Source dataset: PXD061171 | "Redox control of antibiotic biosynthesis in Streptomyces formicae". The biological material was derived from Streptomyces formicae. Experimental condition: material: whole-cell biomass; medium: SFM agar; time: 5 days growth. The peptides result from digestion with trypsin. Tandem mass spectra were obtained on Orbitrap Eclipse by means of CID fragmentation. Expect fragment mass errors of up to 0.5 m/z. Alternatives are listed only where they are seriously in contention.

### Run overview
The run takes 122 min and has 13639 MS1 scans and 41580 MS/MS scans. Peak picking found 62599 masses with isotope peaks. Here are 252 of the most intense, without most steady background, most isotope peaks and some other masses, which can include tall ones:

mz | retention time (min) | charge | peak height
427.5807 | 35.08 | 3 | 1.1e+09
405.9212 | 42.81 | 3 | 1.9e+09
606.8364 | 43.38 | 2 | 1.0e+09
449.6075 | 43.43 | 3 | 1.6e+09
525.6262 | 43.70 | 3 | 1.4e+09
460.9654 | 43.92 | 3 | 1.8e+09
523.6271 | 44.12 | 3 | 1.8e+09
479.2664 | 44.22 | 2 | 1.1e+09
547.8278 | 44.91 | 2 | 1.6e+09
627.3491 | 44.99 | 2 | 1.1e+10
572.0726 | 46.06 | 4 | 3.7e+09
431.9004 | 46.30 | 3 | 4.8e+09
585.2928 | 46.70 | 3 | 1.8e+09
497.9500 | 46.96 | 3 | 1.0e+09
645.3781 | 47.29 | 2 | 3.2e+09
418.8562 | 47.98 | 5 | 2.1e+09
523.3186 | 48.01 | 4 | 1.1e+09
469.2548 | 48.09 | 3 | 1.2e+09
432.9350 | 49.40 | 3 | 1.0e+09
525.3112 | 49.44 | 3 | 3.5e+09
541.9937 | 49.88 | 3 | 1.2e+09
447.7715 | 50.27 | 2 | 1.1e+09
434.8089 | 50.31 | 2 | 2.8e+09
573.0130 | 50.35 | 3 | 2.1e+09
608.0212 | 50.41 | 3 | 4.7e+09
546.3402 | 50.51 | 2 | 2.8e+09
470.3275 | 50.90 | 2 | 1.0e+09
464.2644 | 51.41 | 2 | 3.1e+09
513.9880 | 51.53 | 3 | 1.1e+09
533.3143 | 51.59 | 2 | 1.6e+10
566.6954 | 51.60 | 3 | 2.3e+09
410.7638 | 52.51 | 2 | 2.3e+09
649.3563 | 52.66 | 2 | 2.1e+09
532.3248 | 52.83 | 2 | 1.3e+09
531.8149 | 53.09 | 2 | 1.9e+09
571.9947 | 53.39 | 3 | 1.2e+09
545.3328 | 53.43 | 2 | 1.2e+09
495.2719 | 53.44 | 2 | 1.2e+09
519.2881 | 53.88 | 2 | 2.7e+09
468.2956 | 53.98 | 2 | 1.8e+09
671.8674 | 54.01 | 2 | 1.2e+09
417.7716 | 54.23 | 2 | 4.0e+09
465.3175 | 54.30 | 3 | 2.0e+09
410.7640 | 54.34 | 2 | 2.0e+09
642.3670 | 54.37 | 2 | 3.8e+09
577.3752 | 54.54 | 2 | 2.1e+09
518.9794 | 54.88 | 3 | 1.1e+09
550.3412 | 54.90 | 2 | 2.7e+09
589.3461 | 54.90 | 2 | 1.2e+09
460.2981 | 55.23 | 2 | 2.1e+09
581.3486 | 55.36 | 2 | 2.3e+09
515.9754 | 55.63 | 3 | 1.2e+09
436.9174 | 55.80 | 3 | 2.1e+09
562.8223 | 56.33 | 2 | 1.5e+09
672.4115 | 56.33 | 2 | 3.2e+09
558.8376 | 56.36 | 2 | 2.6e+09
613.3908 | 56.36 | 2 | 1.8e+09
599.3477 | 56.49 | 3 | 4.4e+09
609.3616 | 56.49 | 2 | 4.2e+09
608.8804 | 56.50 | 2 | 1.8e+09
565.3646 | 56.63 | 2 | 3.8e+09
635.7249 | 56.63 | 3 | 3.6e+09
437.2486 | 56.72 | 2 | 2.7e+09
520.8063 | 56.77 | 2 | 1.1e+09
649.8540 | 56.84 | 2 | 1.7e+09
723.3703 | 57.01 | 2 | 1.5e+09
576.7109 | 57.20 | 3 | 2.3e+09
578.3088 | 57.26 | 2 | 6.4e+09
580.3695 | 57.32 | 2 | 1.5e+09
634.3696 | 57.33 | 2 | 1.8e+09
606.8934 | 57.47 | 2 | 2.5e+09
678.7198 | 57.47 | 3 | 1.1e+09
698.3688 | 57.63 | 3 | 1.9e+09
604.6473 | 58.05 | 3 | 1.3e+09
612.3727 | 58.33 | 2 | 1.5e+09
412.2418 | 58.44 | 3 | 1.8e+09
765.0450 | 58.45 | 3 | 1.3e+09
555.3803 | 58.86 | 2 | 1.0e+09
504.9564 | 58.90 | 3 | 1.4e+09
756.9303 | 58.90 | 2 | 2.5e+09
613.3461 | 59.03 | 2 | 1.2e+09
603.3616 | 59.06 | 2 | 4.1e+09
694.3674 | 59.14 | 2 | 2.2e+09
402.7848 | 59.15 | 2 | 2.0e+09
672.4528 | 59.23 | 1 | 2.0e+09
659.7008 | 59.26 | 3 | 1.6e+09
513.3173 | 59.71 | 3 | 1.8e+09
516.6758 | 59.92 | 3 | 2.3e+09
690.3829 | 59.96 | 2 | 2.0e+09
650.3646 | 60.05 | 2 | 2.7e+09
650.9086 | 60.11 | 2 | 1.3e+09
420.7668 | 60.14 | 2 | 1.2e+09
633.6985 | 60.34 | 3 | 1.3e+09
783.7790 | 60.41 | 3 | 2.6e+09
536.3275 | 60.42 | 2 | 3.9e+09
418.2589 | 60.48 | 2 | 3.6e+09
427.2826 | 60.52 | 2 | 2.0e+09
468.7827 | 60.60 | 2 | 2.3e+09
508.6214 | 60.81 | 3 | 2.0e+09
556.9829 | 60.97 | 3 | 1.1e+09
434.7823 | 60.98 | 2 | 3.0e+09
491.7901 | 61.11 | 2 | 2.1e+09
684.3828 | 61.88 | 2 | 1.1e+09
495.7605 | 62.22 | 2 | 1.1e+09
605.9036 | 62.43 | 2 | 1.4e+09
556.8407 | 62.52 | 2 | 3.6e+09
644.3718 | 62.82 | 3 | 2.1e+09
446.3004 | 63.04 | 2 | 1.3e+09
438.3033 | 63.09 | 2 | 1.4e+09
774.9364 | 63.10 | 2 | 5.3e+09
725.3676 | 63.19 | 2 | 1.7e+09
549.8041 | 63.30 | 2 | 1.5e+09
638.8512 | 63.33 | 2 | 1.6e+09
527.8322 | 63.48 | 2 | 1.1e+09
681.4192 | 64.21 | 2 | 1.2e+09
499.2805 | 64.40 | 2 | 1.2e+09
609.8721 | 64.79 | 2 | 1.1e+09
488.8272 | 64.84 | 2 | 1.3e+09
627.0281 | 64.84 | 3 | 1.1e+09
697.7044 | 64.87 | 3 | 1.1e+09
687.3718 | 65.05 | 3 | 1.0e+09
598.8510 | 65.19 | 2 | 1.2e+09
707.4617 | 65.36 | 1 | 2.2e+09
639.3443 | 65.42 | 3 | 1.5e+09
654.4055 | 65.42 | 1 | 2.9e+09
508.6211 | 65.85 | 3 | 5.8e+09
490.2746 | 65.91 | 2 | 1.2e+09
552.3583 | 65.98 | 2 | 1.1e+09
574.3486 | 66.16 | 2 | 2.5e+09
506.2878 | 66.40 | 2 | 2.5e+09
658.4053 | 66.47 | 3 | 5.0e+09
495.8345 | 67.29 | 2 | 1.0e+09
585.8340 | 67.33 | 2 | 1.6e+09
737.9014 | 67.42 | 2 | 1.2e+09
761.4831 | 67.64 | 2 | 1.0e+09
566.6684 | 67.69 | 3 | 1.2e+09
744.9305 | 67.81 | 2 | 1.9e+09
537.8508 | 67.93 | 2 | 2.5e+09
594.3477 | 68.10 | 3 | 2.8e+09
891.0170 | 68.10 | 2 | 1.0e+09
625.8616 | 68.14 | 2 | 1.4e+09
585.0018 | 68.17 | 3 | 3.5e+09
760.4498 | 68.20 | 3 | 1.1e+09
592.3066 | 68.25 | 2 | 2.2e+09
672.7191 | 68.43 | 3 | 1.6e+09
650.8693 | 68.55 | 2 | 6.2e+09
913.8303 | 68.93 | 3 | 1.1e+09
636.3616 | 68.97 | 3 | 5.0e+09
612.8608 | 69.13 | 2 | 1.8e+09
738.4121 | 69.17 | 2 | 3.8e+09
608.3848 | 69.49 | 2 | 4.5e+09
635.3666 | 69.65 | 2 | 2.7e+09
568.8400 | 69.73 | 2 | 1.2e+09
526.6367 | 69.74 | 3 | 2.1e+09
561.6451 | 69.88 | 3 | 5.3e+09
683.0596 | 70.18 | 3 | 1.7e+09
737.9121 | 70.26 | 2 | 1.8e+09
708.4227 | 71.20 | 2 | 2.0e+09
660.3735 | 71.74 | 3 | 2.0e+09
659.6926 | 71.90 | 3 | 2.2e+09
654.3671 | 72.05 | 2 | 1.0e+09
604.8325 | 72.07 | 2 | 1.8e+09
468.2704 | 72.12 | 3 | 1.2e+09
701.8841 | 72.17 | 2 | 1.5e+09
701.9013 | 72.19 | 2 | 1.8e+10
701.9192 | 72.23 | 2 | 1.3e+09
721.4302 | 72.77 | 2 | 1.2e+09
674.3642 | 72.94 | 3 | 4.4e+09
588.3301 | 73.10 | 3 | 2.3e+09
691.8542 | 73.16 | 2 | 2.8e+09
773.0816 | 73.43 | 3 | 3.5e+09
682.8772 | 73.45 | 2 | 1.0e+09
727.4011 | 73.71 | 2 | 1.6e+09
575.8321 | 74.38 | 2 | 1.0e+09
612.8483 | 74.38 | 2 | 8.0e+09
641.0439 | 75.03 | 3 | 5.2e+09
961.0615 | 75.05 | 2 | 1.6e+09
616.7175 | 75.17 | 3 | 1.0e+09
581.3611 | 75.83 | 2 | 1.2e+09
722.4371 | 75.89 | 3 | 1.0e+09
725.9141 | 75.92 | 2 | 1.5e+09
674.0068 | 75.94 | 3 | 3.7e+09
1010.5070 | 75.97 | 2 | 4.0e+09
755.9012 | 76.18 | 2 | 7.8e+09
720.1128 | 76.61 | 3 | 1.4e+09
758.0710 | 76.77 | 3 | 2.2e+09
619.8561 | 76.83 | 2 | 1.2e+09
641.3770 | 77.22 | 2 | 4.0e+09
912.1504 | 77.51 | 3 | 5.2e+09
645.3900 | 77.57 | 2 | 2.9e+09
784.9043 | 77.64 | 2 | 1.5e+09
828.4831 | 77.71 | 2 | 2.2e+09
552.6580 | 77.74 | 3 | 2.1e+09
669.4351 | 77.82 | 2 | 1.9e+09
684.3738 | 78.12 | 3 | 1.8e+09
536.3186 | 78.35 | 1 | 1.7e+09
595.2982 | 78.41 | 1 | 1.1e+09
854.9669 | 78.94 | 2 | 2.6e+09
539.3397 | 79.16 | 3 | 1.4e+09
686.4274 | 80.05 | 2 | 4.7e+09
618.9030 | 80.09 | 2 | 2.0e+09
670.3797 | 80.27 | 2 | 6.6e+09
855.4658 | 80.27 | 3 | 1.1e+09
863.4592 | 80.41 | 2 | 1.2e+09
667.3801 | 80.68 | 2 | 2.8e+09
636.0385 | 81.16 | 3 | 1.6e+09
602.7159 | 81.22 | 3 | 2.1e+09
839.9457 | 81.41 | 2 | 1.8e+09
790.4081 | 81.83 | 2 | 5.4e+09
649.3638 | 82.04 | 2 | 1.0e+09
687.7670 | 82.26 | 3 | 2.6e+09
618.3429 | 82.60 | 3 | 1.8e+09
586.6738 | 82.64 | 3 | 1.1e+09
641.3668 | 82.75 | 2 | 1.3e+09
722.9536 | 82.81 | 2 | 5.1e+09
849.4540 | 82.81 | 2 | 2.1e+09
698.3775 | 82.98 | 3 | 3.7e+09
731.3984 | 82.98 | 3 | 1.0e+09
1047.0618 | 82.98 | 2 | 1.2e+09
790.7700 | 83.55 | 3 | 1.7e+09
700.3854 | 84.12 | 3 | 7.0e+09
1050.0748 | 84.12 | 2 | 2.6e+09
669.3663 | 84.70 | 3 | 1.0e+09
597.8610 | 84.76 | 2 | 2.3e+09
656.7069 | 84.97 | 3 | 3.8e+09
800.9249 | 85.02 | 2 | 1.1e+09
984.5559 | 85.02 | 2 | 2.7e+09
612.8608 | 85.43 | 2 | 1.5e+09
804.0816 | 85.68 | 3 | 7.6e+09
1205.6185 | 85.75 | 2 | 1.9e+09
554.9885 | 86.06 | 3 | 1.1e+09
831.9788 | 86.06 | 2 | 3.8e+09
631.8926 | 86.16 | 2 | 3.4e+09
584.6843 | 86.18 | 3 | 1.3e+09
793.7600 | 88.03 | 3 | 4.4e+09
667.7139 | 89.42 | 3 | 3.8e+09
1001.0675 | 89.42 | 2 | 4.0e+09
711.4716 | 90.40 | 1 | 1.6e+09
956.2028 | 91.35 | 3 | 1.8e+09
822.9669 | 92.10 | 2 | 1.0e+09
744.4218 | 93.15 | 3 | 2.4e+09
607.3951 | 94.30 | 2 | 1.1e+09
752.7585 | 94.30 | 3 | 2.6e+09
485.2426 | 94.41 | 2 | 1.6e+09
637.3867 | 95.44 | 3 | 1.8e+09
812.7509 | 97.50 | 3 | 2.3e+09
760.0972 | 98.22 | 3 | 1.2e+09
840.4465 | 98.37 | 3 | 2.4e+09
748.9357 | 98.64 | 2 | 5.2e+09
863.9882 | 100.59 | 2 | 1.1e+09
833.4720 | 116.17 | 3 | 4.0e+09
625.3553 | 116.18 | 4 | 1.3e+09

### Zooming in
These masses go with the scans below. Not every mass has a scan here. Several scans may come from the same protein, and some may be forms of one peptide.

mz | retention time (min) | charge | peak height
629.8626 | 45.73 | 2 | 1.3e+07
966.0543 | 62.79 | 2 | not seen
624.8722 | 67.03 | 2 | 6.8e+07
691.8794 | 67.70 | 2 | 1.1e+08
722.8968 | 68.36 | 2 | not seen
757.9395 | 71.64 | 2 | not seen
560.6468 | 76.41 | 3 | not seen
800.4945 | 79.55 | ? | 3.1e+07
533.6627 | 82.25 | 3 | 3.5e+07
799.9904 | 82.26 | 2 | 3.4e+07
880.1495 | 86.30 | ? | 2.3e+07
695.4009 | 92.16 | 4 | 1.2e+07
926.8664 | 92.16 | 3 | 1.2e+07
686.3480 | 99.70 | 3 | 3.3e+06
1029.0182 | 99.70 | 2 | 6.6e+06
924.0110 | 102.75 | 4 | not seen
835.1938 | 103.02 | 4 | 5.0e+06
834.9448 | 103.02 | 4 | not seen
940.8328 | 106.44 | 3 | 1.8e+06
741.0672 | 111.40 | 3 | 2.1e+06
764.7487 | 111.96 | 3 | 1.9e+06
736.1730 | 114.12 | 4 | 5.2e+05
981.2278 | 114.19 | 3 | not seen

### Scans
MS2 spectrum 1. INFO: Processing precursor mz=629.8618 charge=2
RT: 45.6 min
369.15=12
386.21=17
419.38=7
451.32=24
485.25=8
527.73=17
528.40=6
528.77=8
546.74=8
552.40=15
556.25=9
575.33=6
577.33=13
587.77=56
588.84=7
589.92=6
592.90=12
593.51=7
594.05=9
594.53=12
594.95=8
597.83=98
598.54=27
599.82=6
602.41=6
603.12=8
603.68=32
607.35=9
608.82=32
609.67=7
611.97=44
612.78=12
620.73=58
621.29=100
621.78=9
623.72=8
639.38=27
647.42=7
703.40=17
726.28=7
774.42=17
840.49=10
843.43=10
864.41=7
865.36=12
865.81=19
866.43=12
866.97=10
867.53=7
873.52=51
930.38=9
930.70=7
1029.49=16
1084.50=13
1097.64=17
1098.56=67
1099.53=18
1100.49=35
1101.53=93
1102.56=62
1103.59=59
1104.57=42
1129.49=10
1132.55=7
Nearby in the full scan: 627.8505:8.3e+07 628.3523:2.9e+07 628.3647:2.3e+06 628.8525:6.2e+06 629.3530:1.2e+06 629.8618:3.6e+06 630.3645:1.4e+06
Annotation: y4-NH3 at 369.15, y4 at 386.21, b1 at 419.38, y5 at 485.25, y6 at 556.25, precursor-H2O++ at 621.29, b4 at 703.40, y8 at 726.28, b5 at 774.42, y9 at 840.49, b6 at 873.52, b7 at 930.38, b9 at 1084.50
Interpretation: (+304.21)-NNGIAVGPGR, almost certain, 99%

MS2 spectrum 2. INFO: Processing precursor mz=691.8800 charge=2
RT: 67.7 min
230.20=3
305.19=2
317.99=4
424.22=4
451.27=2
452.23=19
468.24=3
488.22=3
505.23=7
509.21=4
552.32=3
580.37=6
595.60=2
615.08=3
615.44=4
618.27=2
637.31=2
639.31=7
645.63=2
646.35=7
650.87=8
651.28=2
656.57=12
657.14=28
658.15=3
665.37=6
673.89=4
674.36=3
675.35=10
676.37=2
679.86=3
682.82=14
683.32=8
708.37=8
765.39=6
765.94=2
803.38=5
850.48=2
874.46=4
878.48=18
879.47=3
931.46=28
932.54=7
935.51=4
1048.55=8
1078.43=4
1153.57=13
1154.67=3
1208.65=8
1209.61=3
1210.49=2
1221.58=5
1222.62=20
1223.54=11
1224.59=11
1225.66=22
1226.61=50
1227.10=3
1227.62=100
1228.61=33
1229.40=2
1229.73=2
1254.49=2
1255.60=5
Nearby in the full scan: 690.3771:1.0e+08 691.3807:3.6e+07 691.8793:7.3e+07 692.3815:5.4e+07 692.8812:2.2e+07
Annotation: a1 at 424.22, b1 at 452.23, y4-NH3 at 488.22, y4 at 505.23, b2 at 509.21, a3 at 552.32, b3 at 580.37, y5 at 618.27, y6 at 675.35, y6 iso1 at 676.37, precursor-H2O++ at 682.82, b4 at 708.37, b5 at 765.39, y7 at 803.38, a6 at 850.48, y8 at 874.46, b6 at 878.48, b6 iso1 at 879.47, y9 at 931.46, y9 iso1 at 932.54, b7 at 935.51, b8 at 1048.55, b9 at 1208.65, b9 iso1 at 1209.61
Interpretation: (+304.21)-FGAQGIGLC(+57.02)R, almost certain, 99%

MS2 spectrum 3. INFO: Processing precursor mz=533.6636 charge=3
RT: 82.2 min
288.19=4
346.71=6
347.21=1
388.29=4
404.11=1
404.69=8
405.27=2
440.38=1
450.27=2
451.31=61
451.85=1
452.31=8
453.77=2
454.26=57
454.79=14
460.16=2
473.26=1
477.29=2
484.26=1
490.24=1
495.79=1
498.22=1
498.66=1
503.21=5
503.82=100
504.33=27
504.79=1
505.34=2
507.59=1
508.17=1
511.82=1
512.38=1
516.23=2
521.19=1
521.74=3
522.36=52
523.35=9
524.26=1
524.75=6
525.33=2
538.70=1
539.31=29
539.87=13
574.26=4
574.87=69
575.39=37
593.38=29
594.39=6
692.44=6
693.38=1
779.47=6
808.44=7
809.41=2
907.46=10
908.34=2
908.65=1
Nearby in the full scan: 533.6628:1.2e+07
Annotation: y4++ at 346.71, b5++ at 404.69, y1 at 451.31, b6++ at 454.26, b7++ at 503.82, y2 at 522.36, y2 iso1 at 523.35, b8++ at 539.31, b9++ at 574.87, y3 at 593.38, y4 at 692.44, y4 iso1 at 693.38, b5 at 808.44, b5 iso1 at 809.41, b6 at 907.46, b6 iso1 at 908.34
Interpretation: (+304.21)-AVFDAVVAAK(+304.21), highly likely, 95%

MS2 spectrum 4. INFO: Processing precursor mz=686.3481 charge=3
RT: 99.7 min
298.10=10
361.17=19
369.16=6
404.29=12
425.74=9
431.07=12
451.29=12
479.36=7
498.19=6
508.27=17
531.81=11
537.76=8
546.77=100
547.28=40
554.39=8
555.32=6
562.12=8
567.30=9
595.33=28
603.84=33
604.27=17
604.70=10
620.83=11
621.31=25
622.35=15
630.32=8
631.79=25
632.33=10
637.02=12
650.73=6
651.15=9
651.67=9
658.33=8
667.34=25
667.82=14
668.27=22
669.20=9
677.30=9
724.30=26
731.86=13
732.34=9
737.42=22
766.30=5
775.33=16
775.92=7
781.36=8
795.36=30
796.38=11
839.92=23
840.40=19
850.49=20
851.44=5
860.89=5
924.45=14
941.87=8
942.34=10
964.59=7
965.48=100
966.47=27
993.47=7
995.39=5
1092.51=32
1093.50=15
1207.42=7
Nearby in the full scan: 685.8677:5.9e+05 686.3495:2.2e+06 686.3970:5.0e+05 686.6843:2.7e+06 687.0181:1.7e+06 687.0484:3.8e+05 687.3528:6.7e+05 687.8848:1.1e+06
Annotation: y4++ at 298.10, y2 at 361.17, b4++ at 369.16, b1 at 404.29, y8++ at 498.19, y3 at 508.27, b7++ at 531.81, y9-H2O++ at 537.76, y9++ at 546.77, b8++ at 567.30, y4 at 595.33, y10++ at 604.27, b9++ at 631.79, b10-H2O++ at 658.33, b10++ at 667.34, y5 at 724.30, b11++ at 731.86, b4 at 737.42, b12-H2O++ at 766.30, b12++ at 775.33, y6 at 795.36, y6 iso1 at 796.38, b13-H2O++ at 839.92, b5 at 850.49, b5 iso1 at 851.44, y7 at 924.45, b14++ at 941.87, b6 at 965.48, b6 iso1 at 966.47, y8 at 995.39, y9 at 1092.51, y9 iso1 at 1093.50, y10 at 1207.42
Interpretation: (+304.21)-VFADLDPAEAESFWR, almost certain, 99%

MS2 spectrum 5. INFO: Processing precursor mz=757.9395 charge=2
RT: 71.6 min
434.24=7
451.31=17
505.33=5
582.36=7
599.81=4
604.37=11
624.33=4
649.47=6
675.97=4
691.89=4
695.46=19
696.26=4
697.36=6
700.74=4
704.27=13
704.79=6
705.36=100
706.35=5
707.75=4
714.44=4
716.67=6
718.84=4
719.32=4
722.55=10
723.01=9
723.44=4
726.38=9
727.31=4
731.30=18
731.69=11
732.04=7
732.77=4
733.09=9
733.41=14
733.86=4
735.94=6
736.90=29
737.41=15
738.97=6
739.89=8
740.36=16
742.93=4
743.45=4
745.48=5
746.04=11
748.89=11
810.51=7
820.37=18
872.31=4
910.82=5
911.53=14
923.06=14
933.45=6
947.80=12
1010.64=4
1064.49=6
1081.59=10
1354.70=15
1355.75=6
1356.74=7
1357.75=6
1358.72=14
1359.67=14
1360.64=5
Annotation: y1 at 451.31, b2 at 505.33, y2 at 582.36, b3 at 604.37, y3 at 695.46, b4 at 705.36, b4 iso1 at 706.35, precursor-H2O++ at 748.89, y4 at 810.51, b5 at 820.37, y5 at 911.53, b6 at 933.45, y6 at 1010.64, b7 at 1064.49, y7 at 1081.59
Interpretation: (+304.21)-EAVTDLMK(+304.21), almost certain, 99%

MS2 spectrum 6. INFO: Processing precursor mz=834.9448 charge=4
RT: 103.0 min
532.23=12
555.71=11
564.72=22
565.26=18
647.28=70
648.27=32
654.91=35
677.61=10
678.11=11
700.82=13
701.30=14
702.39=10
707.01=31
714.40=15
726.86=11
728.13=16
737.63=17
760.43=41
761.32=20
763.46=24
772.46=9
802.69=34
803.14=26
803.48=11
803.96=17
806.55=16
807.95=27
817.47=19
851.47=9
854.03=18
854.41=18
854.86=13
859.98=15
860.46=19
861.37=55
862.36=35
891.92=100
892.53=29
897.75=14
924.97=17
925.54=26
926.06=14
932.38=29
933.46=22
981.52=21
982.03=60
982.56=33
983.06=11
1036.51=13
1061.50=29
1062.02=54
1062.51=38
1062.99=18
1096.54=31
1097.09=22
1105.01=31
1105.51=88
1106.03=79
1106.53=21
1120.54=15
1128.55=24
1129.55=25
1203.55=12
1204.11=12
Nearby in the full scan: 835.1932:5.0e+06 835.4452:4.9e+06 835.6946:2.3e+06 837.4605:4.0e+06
Annotation: y5 at 532.23, y6 at 647.28, y6 iso1 at 648.27, y7 at 760.43, y7 iso1 at 761.32, y8 at 861.37, y8 iso1 at 862.36, b16++ at 924.97, y9 at 932.38, y9 iso1 at 933.46, b17++ at 982.03, b18++ at 1062.02, b19++ at 1105.51, y11 at 1128.55
Interpretation: (+304.21)-VGLPLVAVATNLSHDGLC(+57.02)SPVATLDNDAGR, highly likely, 90%

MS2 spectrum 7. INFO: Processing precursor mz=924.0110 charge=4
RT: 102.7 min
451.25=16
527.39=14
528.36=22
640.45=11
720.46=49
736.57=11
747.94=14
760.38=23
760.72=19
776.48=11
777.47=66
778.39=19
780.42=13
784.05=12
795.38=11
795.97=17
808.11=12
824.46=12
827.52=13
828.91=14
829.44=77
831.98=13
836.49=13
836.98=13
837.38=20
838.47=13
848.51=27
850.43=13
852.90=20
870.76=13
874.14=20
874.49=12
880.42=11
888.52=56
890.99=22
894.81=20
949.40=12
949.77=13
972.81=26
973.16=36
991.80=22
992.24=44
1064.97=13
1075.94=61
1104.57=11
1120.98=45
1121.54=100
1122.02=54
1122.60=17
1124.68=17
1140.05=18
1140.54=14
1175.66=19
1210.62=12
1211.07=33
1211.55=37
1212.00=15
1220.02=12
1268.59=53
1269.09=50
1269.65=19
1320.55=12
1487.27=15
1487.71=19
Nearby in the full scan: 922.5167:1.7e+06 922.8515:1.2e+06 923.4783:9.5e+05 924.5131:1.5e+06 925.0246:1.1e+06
Annotation: y1 at 451.25, y4 at 720.46, y5-NH3 at 760.38, y5 at 777.47, y5 iso1 at 778.39, b6-H2O at 829.44, y6 at 848.51, b10++ at 890.99, y20+++ at 949.77, b13++ at 1104.57, b14++ at 1140.05, b15++ at 1175.66, b16++ at 1211.55, b17++ at 1268.59, b22++ at 1487.71
Interpretation: (+304.21)-AEGAVDWK(+304.21)EWWQLAAADPVLAGPTAK(+304.21), highly likely, 90%

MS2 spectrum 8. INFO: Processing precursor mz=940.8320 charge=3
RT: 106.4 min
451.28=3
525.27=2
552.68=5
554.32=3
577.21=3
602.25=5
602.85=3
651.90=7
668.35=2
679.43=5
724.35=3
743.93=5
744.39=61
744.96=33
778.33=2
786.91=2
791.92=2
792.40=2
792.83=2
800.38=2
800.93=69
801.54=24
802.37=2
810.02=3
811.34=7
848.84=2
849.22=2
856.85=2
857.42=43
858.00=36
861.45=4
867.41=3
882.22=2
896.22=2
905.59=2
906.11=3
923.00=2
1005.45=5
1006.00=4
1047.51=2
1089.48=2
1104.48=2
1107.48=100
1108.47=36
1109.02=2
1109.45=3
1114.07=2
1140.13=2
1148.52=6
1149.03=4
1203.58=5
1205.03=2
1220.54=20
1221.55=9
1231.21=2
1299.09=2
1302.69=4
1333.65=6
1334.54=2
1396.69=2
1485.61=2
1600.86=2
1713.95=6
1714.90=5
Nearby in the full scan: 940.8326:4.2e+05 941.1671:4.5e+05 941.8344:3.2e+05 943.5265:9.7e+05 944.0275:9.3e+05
Annotation: y10++ at 554.32, y5 at 577.21, y6 at 724.35, b12++ at 744.39, b13++ at 800.93, y7 at 811.34, b14++ at 857.42, b6 at 861.45, y8 at 882.22, b15++ at 906.11, b17++ at 1005.45, b7 at 1047.51, y10-H2O at 1089.48, y10 at 1107.48, y10 iso1 at 1108.47, y11 at 1220.54, y11 iso1 at 1221.55, b10 at 1302.69, y12 at 1333.65, y12 iso1 at 1334.54, b13 at 1600.86, b14 at 1713.95, b14 iso1 at 1714.90
Interpretation: (+304.21)-GSVLAEWGVVNALLPQASFDTDAR, almost certain, 99%

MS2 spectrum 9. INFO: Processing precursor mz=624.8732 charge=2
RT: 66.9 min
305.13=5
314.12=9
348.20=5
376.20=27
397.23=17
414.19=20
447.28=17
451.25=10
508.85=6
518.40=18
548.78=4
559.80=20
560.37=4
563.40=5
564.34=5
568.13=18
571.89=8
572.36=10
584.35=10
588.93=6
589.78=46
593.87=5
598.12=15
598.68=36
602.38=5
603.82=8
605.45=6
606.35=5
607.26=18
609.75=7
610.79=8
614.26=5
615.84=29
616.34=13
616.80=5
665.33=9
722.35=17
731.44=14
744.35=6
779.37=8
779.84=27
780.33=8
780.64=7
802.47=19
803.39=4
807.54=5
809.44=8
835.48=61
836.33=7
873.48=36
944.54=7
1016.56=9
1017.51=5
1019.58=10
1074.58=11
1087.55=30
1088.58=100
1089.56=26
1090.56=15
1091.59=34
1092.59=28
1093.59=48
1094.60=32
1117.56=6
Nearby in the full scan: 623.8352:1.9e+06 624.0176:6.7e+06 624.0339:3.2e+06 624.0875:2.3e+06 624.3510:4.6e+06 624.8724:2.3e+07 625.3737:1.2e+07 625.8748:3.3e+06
Annotation: a1 at 348.20, b1 at 376.20, y4-NH3 at 397.23, y4 at 414.19, b2 at 447.28, b3 at 518.40, y6 at 584.35, precursor-H2O++ at 615.84, b4 at 665.33, b5 at 722.35, y7 at 731.44, y8 at 802.47, y8 iso1 at 803.39, a6 at 807.54, b6 at 835.48, b6 iso1 at 836.33, y9 at 873.48, b9 at 1074.58
Interpretation: (+304.21)-AAAFGIPAAR, almost certain, 99%

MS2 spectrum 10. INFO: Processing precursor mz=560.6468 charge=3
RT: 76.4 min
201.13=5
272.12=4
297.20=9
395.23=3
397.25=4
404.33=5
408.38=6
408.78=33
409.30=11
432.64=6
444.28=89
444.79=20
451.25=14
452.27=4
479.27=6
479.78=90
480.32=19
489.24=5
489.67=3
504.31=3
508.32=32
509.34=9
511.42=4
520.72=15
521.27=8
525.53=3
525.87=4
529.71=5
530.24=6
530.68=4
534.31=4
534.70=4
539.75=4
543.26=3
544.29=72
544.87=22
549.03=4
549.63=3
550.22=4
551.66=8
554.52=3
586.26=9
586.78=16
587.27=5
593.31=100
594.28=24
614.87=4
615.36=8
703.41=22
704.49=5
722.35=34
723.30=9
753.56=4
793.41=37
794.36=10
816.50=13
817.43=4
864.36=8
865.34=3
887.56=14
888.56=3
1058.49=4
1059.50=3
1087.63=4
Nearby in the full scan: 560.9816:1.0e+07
Annotation: y5++ at 297.20, y3 at 395.23, y7++ at 397.25, b1 at 404.33, b5++ at 408.78, y8++ at 432.64, b6++ at 444.28, y4-NH3 at 479.27, b7++ at 479.78, b8++ at 544.29, y5 at 593.31, y5 iso1 at 594.28, b4 at 703.41, b4 iso1 at 704.49, y6 at 722.35, y6 iso1 at 723.30, b12++ at 753.56, y7 at 793.41, y7 iso1 at 794.36, b5 at 816.50, b5 iso1 at 817.43, y8 at 864.36, y8 iso1 at 865.34, b6 at 887.56, b6 iso1 at 888.56, b8 at 1087.63
Interpretation: (+304.21)-VLGELAAEPTGYR, almost certain, 99%

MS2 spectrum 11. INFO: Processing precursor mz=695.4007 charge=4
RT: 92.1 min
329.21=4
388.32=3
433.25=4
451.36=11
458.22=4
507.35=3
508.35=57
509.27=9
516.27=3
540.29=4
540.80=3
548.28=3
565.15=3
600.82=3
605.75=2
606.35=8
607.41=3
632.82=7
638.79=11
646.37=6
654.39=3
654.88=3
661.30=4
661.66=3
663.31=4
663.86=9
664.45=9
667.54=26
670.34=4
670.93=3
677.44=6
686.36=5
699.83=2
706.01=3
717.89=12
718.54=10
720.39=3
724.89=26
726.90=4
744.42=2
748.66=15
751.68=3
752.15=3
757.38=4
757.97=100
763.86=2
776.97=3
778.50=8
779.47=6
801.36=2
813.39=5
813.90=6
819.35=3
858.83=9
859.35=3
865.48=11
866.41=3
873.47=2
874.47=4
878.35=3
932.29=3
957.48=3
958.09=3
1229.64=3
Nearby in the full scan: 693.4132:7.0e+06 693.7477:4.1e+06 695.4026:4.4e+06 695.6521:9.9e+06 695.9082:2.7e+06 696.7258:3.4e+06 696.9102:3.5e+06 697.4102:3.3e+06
Annotation: y1 at 451.36, y2 at 508.35, y2 iso1 at 509.27, y12+++ at 638.79, y7++ at 663.86, y4 at 664.45, b10++ at 670.34, b11-H2O++ at 717.89, b11++ at 726.90, b5 at 778.50, b6 at 865.48, b6 iso1 at 866.41
Interpretation: (+304.21)-GIFGVSPFETIDK(+304.21)DGVGK(+304.21), almost certain, 99%

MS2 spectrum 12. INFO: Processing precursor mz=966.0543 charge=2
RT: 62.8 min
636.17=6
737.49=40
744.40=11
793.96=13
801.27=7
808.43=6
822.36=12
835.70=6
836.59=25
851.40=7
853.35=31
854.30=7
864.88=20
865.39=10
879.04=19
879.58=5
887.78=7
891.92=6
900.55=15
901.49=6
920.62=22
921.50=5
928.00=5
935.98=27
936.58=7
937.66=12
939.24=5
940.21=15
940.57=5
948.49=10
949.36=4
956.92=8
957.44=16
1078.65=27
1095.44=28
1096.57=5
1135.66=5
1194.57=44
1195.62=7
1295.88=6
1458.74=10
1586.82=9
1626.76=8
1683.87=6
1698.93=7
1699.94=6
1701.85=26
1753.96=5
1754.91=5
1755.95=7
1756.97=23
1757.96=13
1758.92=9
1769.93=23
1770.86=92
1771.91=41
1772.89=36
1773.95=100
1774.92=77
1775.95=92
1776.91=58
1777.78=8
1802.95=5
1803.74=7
Annotation: y5 at 636.17, b1 at 737.49, b8++ at 793.96, a2 at 808.43, b9++ at 822.36, b2 at 836.59, y7 at 853.35, y7 iso1 at 854.30, b10++ at 879.04, a3 at 937.66, b3-NH3 or y8-H2O at 948.49, precursor-H2O++ at 956.92, b4 at 1078.65, y9 at 1095.44, y9 iso1 at 1096.57, b5 at 1135.66, y10 at 1194.57, y10 iso1 at 1195.62, b6 at 1295.88, b7 at 1458.74, b8 at 1586.82, b9-NH3 at 1626.76, b10 at 1756.97, b10 iso1 at 1757.96
Interpretation: (+304.21)-K(+304.21)VEIGC(+57.02)YQGLR, almost certain, 99%

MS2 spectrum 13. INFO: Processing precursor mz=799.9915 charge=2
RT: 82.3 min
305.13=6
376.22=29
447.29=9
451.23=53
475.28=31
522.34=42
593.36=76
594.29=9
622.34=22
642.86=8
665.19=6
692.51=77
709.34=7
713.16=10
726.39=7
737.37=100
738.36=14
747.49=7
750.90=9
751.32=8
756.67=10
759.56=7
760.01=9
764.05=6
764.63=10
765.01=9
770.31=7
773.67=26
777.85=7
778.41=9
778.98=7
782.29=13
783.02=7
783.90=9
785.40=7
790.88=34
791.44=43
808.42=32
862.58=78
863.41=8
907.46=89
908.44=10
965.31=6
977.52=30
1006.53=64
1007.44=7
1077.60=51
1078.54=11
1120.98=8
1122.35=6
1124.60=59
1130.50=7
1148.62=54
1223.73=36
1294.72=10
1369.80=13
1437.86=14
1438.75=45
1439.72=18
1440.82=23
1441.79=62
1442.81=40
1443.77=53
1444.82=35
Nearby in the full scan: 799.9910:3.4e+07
The same neutral mass as scan 3, at another charge and at about the same time. The peaks in common include that scan's b5, b6, y1, y2, y3 and y4.
Annotation: b1 at 376.22, a2 at 447.29, y1 at 451.23, b2 at 475.28, y2 at 522.34, y3 at 593.36, b3 at 622.34, y4 at 692.51, a4 at 709.34, b4 at 737.37, b4 iso1 at 738.36, precursor-H2O++ at 790.88, b5 at 808.42, y6 at 862.58, y6 iso1 at 863.41, b6 at 907.46, b6 iso1 at 908.44, y7 at 977.52, b7 at 1006.53, b7 iso1 at 1007.44, b8 at 1077.60, b8 iso1 at 1078.54, y8 at 1124.60, b9-H2O at 1130.50, b9 at 1148.62, y9 at 1223.73
Interpretation: (+304.21)-AVFDAVVAAK(+304.21), almost certain, 99%

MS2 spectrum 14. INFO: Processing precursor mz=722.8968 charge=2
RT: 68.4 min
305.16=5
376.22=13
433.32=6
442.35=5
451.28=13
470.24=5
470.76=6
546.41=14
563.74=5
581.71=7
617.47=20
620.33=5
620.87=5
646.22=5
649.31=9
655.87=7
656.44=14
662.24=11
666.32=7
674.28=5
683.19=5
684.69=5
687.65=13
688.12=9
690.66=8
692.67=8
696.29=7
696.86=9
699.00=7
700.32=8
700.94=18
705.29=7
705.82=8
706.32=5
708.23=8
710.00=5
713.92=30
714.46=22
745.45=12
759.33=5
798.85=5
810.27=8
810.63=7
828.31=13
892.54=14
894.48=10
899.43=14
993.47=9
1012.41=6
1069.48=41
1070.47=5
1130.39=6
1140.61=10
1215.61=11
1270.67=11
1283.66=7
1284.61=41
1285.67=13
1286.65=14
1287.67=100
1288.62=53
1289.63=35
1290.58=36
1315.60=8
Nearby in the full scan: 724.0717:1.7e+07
Annotation: b1 at 376.22, b2 at 433.32, b3 at 546.41, b4 at 617.47, b5-H2O at 656.44, b5 at 674.28, y5 at 700.32, precursor-H2O++ at 713.92, b6 at 745.45, y7 at 828.31, b7 at 892.54, y8 at 899.43, b8 at 993.47, y9 at 1012.41, y10 at 1069.48, y10 iso1 at 1070.47, b10 at 1270.67
Interpretation: (+304.21)-AGLAGAFTYNR, almost certain, 99%

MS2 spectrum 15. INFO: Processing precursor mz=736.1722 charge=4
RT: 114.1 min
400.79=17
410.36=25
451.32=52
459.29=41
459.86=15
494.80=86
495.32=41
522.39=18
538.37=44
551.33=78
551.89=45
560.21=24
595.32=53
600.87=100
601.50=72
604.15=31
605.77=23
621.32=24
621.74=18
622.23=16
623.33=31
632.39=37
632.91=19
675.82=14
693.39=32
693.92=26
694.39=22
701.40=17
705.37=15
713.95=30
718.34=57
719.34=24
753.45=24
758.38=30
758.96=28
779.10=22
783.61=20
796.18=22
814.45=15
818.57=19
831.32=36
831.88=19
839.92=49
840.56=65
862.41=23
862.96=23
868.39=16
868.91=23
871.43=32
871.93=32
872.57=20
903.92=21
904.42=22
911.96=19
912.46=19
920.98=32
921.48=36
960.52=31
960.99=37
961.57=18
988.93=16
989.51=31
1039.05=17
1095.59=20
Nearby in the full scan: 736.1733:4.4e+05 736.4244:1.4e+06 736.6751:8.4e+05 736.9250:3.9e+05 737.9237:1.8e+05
Annotation: y1 at 451.32, y2 at 538.37, y3 at 595.32, y12++ at 713.95, y5 at 753.45, b12++ at 758.38, y14++ at 814.45, b5 at 818.57, b13++ at 839.92, b14++ at 868.39, y15++ at 871.93, b15++ at 903.92, y16++ at 921.48, b16++ at 960.99, b17++ at 989.51
Interpretation: (+304.21)-IVETAVALVDAEYGALGVIGTGSK(+304.21), almost certain, 99%

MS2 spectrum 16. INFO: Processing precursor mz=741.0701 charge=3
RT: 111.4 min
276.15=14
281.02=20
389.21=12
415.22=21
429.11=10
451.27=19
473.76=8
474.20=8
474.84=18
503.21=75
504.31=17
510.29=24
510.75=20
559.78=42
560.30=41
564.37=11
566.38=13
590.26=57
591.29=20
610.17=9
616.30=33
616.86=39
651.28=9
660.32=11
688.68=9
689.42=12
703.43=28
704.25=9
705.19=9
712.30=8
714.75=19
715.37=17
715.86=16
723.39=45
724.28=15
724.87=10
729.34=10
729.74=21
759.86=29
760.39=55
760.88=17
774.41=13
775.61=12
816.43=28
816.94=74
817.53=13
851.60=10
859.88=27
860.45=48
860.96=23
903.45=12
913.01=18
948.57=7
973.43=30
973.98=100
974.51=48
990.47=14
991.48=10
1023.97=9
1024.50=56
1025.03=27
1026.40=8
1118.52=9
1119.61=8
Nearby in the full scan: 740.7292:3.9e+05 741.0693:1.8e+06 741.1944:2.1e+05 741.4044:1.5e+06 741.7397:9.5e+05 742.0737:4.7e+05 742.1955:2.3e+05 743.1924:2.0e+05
Annotation: y2 at 276.15, y3 at 389.21, y4 at 503.21, y4 iso1 at 504.31, b9++ at 559.78, y5 at 590.26, y5 iso1 at 591.29, b10++ at 616.30, y6 at 703.43, y6 iso1 at 704.25, b13++ at 759.86, y7 at 774.41, b14++ at 816.94, b15++ at 860.45, y8 at 903.45, b7 at 948.57, b17++ at 973.98, y9 at 990.47, y9 iso1 at 991.48, b18++ at 1024.50, b9 at 1118.52, b9 iso1 at 1119.61
Interpretation: (+304.21)-ATADDAVAVLSEALSNITR, almost certain, 99%

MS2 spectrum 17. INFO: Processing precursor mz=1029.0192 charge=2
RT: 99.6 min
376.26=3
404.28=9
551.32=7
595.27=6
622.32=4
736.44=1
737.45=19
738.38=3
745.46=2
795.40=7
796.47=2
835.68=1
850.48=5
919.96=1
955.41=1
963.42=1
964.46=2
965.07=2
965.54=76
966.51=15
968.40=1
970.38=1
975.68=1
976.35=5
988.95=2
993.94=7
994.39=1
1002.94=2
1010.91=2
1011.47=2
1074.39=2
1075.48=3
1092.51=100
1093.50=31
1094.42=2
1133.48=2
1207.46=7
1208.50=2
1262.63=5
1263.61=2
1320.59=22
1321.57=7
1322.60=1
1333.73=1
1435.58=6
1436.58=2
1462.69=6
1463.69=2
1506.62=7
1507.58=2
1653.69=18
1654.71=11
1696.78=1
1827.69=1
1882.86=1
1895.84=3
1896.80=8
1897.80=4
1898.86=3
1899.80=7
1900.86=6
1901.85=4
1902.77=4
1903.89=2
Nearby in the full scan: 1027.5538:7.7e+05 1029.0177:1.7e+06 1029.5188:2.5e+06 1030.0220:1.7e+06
The same neutral mass as scan 4, at another charge and at about the same time. The peaks in common include scan 4's b1, b4, b5, b6, y4, y6, y9 and y10.
Annotation: a1 at 376.26, b1 at 404.28, b2 at 551.32, y4 at 595.27, b3 at 622.32, b4 at 737.45, b4 iso1 at 738.38, y6 at 795.40, y6 iso1 at 796.47, b5 at 850.48, b6 at 965.54, b6 iso1 at 966.51, y9-NH3 at 1075.48, y9 at 1092.51, y9 iso1 at 1093.50, y10 at 1207.46, y10 iso1 at 1208.50, b9 at 1262.63, b9 iso1 at 1263.61, y11 at 1320.59, y11 iso1 at 1321.57, y12 at 1435.58, y12 iso1 at 1436.58, b11 at 1462.69, b11 iso1 at 1463.69, y13 at 1506.62, y13 iso1 at 1507.58, y14 at 1653.69, y14 iso1 at 1654.71, b13 at 1696.78, b14 at 1882.86
Interpretation: (+304.21)-VFADLDPAEAESFWR, almost certain, 99%

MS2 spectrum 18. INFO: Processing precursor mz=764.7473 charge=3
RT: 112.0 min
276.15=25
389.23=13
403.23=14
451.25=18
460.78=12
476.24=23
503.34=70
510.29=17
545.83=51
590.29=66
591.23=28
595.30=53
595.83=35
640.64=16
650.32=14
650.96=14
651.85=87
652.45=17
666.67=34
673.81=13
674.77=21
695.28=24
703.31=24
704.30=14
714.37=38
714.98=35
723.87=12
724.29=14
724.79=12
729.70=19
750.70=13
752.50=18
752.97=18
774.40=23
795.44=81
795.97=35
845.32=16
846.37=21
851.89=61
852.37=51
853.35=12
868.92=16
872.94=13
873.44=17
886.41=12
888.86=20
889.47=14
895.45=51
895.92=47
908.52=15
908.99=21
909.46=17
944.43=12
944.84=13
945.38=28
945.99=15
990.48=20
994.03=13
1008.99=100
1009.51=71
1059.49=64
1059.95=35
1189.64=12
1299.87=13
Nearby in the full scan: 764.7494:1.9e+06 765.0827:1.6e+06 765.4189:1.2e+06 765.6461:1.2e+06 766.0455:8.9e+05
Compared with scan 16, this peptide measures about 71.03 Da heavier. Shared peaks include that scan's y2, y3, y4, y5, y6, y7 and y9. Shifted by that mass, divided by the ion's charge: that scan's b9 to 1189.64 (b10 here), b9++ to 595.30 (b10++ here), b10++ to 651.85 (b11++ here), b13++ to 795.44 (b14++ here).
Annotation: y2 at 276.15, y3 at 389.23, y4 at 503.34, y5 at 590.29, y5 iso1 at 591.23, b10++ at 595.30, b11++ at 651.85, b12++ at 695.28, y6 at 703.31, y6 iso1 at 704.30, y7 at 774.40, b14++ at 795.44, b15++ at 851.89, y17++ at 873.44, y8-NH3 or b16-H2O++ at 886.41, b16++ at 895.45, y9 at 990.48, b18++ at 1008.99, b19++ at 1059.49, b10 at 1189.64
Interpretation: (+304.21)-AATADDAVAVLSEALSNITR, highly likely, 90%

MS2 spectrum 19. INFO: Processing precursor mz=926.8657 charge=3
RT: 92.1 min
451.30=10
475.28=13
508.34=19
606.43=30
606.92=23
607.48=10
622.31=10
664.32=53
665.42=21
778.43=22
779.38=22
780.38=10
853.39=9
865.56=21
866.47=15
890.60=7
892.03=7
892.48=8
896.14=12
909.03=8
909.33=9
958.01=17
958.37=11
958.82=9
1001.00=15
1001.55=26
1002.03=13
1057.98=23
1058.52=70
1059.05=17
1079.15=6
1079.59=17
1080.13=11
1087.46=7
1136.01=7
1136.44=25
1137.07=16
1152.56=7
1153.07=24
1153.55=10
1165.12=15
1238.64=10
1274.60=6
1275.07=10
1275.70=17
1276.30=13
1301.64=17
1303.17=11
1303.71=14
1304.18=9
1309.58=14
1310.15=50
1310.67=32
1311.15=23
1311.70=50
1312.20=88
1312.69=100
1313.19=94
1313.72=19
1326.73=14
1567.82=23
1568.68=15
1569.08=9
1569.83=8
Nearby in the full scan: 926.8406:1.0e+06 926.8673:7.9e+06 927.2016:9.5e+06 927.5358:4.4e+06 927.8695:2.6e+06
The same neutral mass as scan 11, at another charge and at about the same time. The peaks in common include scan 11's b5, b6, y1, y2 and y4.
Annotation: y1 at 451.30, b2 at 475.28, y2 at 508.34, y11+++ or y6++ at 606.43, b3 at 622.31, y4 at 664.32, y4 iso1 at 665.42, b5 at 778.43, y5 at 779.38, y5 iso1 at 780.38, b6 at 865.56, y11++ at 909.33, y12++ at 958.01, y13++ at 1001.55, b14++ at 1058.52, y15++ at 1079.59, b16++ at 1136.44, y16++ at 1153.07, b17++ at 1165.12, b9 at 1238.64, y7 at 1326.73, b12 at 1567.82, b12 iso1 at 1568.68
Interpretation: (+304.21)-GIFGVSPFETIDK(+304.21)DGVGK(+304.21), almost certain, 99%

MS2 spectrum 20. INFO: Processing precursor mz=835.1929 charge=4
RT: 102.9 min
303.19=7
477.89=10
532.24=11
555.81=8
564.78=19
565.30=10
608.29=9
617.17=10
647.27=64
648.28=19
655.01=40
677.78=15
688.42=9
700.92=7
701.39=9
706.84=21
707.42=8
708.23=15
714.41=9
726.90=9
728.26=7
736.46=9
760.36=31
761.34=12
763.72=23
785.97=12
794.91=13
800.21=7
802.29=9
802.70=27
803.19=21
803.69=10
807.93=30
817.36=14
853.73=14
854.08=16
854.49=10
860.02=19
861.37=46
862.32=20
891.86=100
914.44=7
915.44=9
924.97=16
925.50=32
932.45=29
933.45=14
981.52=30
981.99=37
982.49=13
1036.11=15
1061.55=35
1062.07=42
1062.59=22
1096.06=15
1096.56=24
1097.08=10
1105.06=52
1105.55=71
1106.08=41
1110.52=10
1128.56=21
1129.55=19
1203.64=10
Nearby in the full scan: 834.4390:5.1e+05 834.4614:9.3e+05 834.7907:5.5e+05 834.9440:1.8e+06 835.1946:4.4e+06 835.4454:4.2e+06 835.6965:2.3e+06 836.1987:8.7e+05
Annotation: y3 at 303.19, y5 at 532.24, y11++ at 564.78, y12++ at 608.29, y6 at 647.27, y6 iso1 at 648.28, y13++ at 688.42, y7 at 760.36, y7 iso1 at 761.34, y8 at 861.37, y8 iso1 at 862.32, y9-H2O at 914.44, y9-NH3 at 915.44, b16++ at 925.50, y9 at 932.45, y9 iso1 at 933.45, b17++ at 981.99, b18++ at 1062.07, b19-H2O++ at 1096.06, b19++ at 1105.55, y11-H2O at 1110.52, y11 at 1128.56, b21++ at 1203.64
Interpretation: (+304.21)-VGLPLVAVATNLSHDGLC(+57.02)SPVATLDNDAGR picked at isotope +1, highly likely, 85%

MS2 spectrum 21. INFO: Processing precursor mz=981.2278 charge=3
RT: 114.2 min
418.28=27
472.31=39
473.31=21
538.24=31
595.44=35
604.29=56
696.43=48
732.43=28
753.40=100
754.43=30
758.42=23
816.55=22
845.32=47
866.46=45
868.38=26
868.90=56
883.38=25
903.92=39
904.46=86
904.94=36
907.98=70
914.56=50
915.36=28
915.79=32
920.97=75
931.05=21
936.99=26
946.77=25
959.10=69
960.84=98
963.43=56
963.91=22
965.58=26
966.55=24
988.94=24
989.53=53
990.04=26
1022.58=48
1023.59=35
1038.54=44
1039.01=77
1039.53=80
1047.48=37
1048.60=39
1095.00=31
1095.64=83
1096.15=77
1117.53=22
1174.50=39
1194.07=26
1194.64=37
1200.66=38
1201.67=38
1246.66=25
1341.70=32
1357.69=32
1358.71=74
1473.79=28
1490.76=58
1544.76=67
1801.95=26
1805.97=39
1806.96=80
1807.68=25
The same neutral mass as scan 15, in a different charge state and at about the same time. Shared peaks include scan 15's b12++, b16++, b17++, y2, y3 and y5.
Annotation: b1 at 418.28, y2 at 538.24, y3 at 595.44, y4 at 696.43, y5 at 753.40, y5 iso1 at 754.43, b12++ at 758.42, y6 at 866.46, b14++ at 868.90, b15++ at 904.46, y16++ at 920.97, b16++ at 960.84, y7 at 965.58, b17++ at 989.53, y8 at 1022.58, y8 iso1 at 1023.59, b18++ at 1039.01, b19++ at 1095.00, b21++ at 1174.50, b9 at 1200.66, y11-NH3 or b23++ at 1246.66, b15 at 1806.96
Interpretation: (+304.21)-IVETAVALVDAEYGALGVIGTGSK(+304.21), almost certain, 99%

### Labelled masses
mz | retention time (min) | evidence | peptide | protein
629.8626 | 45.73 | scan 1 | (+304.21)-NNGIAVGPGR | DNA polymerase III subunit alpha (A0A291Q5I5)
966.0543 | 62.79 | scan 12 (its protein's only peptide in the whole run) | (+304.21)-K(+304.21)VEIGC(+57.02)YQGLR | rpsM (rests on one peptide)
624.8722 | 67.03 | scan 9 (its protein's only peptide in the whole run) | (+304.21)-AAAFGIPAAR | Acetoin dehydrogenase E1 component alpha-subunit (A0A291Q158) (rests on one peptide)
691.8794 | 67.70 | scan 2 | (+304.21)-FGAQGIGLC(+57.02)R | Pyruvate, phosphate dikinase (A0A291Q7S1)
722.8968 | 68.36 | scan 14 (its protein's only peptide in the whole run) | (+304.21)-AGLAGAFTYNR | Lipoprotein (A0A291Q7E1) (rests on one peptide)
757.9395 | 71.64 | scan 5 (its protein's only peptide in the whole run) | (+304.21)-EAVTDLMK(+304.21) | Transcriptional regulator (A0A291QLD5) (rests on one peptide)
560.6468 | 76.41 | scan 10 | (+304.21)-VLGELAAEPTGYR | Putative lyase (A0A291QNL3)
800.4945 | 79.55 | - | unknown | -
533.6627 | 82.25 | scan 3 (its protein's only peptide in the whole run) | (+304.21)-AVFDAVVAAK(+304.21) | rsmI (rests on one peptide)
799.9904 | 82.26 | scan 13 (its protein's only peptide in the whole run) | (+304.21)-AVFDAVVAAK(+304.21) | rsmI (rests on one peptide)
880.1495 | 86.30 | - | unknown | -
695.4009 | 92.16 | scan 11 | (+304.21)-GIFGVSPFETIDK(+304.21)DGVGK(+304.21) | Pyruvate, phosphate dikinase (A0A291Q7S1)
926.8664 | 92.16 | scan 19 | (+304.21)-GIFGVSPFETIDK(+304.21)DGVGK(+304.21) | Pyruvate, phosphate dikinase (A0A291Q7S1)
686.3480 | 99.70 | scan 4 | (+304.21)-VFADLDPAEAESFWR | Enoyl-CoA hydratase (A0A291QDP7)
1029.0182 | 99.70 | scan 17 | (+304.21)-VFADLDPAEAESFWR | Enoyl-CoA hydratase (A0A291QDP7)
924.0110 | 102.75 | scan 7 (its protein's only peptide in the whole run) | (+304.21)-AEGAVDWK(+304.21)EWWQLAAADPVLAGPTAK(+304.21) | Putative methyltransferase (A0A291QFW8) (rests on one peptide)
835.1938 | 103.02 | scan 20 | (+304.21)-VGLPLVAVATNLSHDGLC(+57.02)SPVATLDNDAGR picked at isotope +1 | Glycerol dehydrogenase (A0A291QKV7)
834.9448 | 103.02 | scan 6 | (+304.21)-VGLPLVAVATNLSHDGLC(+57.02)SPVATLDNDAGR | Glycerol dehydrogenase (A0A291QKV7)
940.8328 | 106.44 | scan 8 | (+304.21)-GSVLAEWGVVNALLPQASFDTDAR | Enoyl-CoA hydratase (A0A291QDP7)
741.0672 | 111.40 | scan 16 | (+304.21)-ATADDAVAVLSEALSNITR | GAF:ATP-binding region, ATPase-like (A0A291QL06)
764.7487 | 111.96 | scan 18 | (+304.21)-AATADDAVAVLSEALSNITR | GAF:ATP-binding region, ATPase-like (A0A291QL06)
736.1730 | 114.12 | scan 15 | (+304.21)-IVETAVALVDAEYGALGVIGTGSK(+304.21) | GAF:ATP-binding region, ATPase-like (A0A291QL06)
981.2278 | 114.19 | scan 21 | (+304.21)-IVETAVALVDAEYGALGVIGTGSK(+304.21) | GAF:ATP-binding region, ATPase-like (A0A291QL06)

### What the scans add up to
- Scans 2, 11 and 19: 2 peptides of Pyruvate, phosphate dikinase (KY5_2558, A0A291Q7S1). These scans cover residues 580-589 and 825-842 of its 911 residues.
- Scans 4, 8 and 17: 2 peptides of Enoyl-CoA hydratase (KY5_4557c, A0A291QDP7). These scans cover residues 84-98 and 184-207 of its 277 residues.
- Scans 15, 16, 18 and 21: 3 peptides of GAF:ATP-binding region, ATPase-like (KY5_7230c, A0A291QL06). These scans cover residues 61-84 and 481-500 of its 573 residues.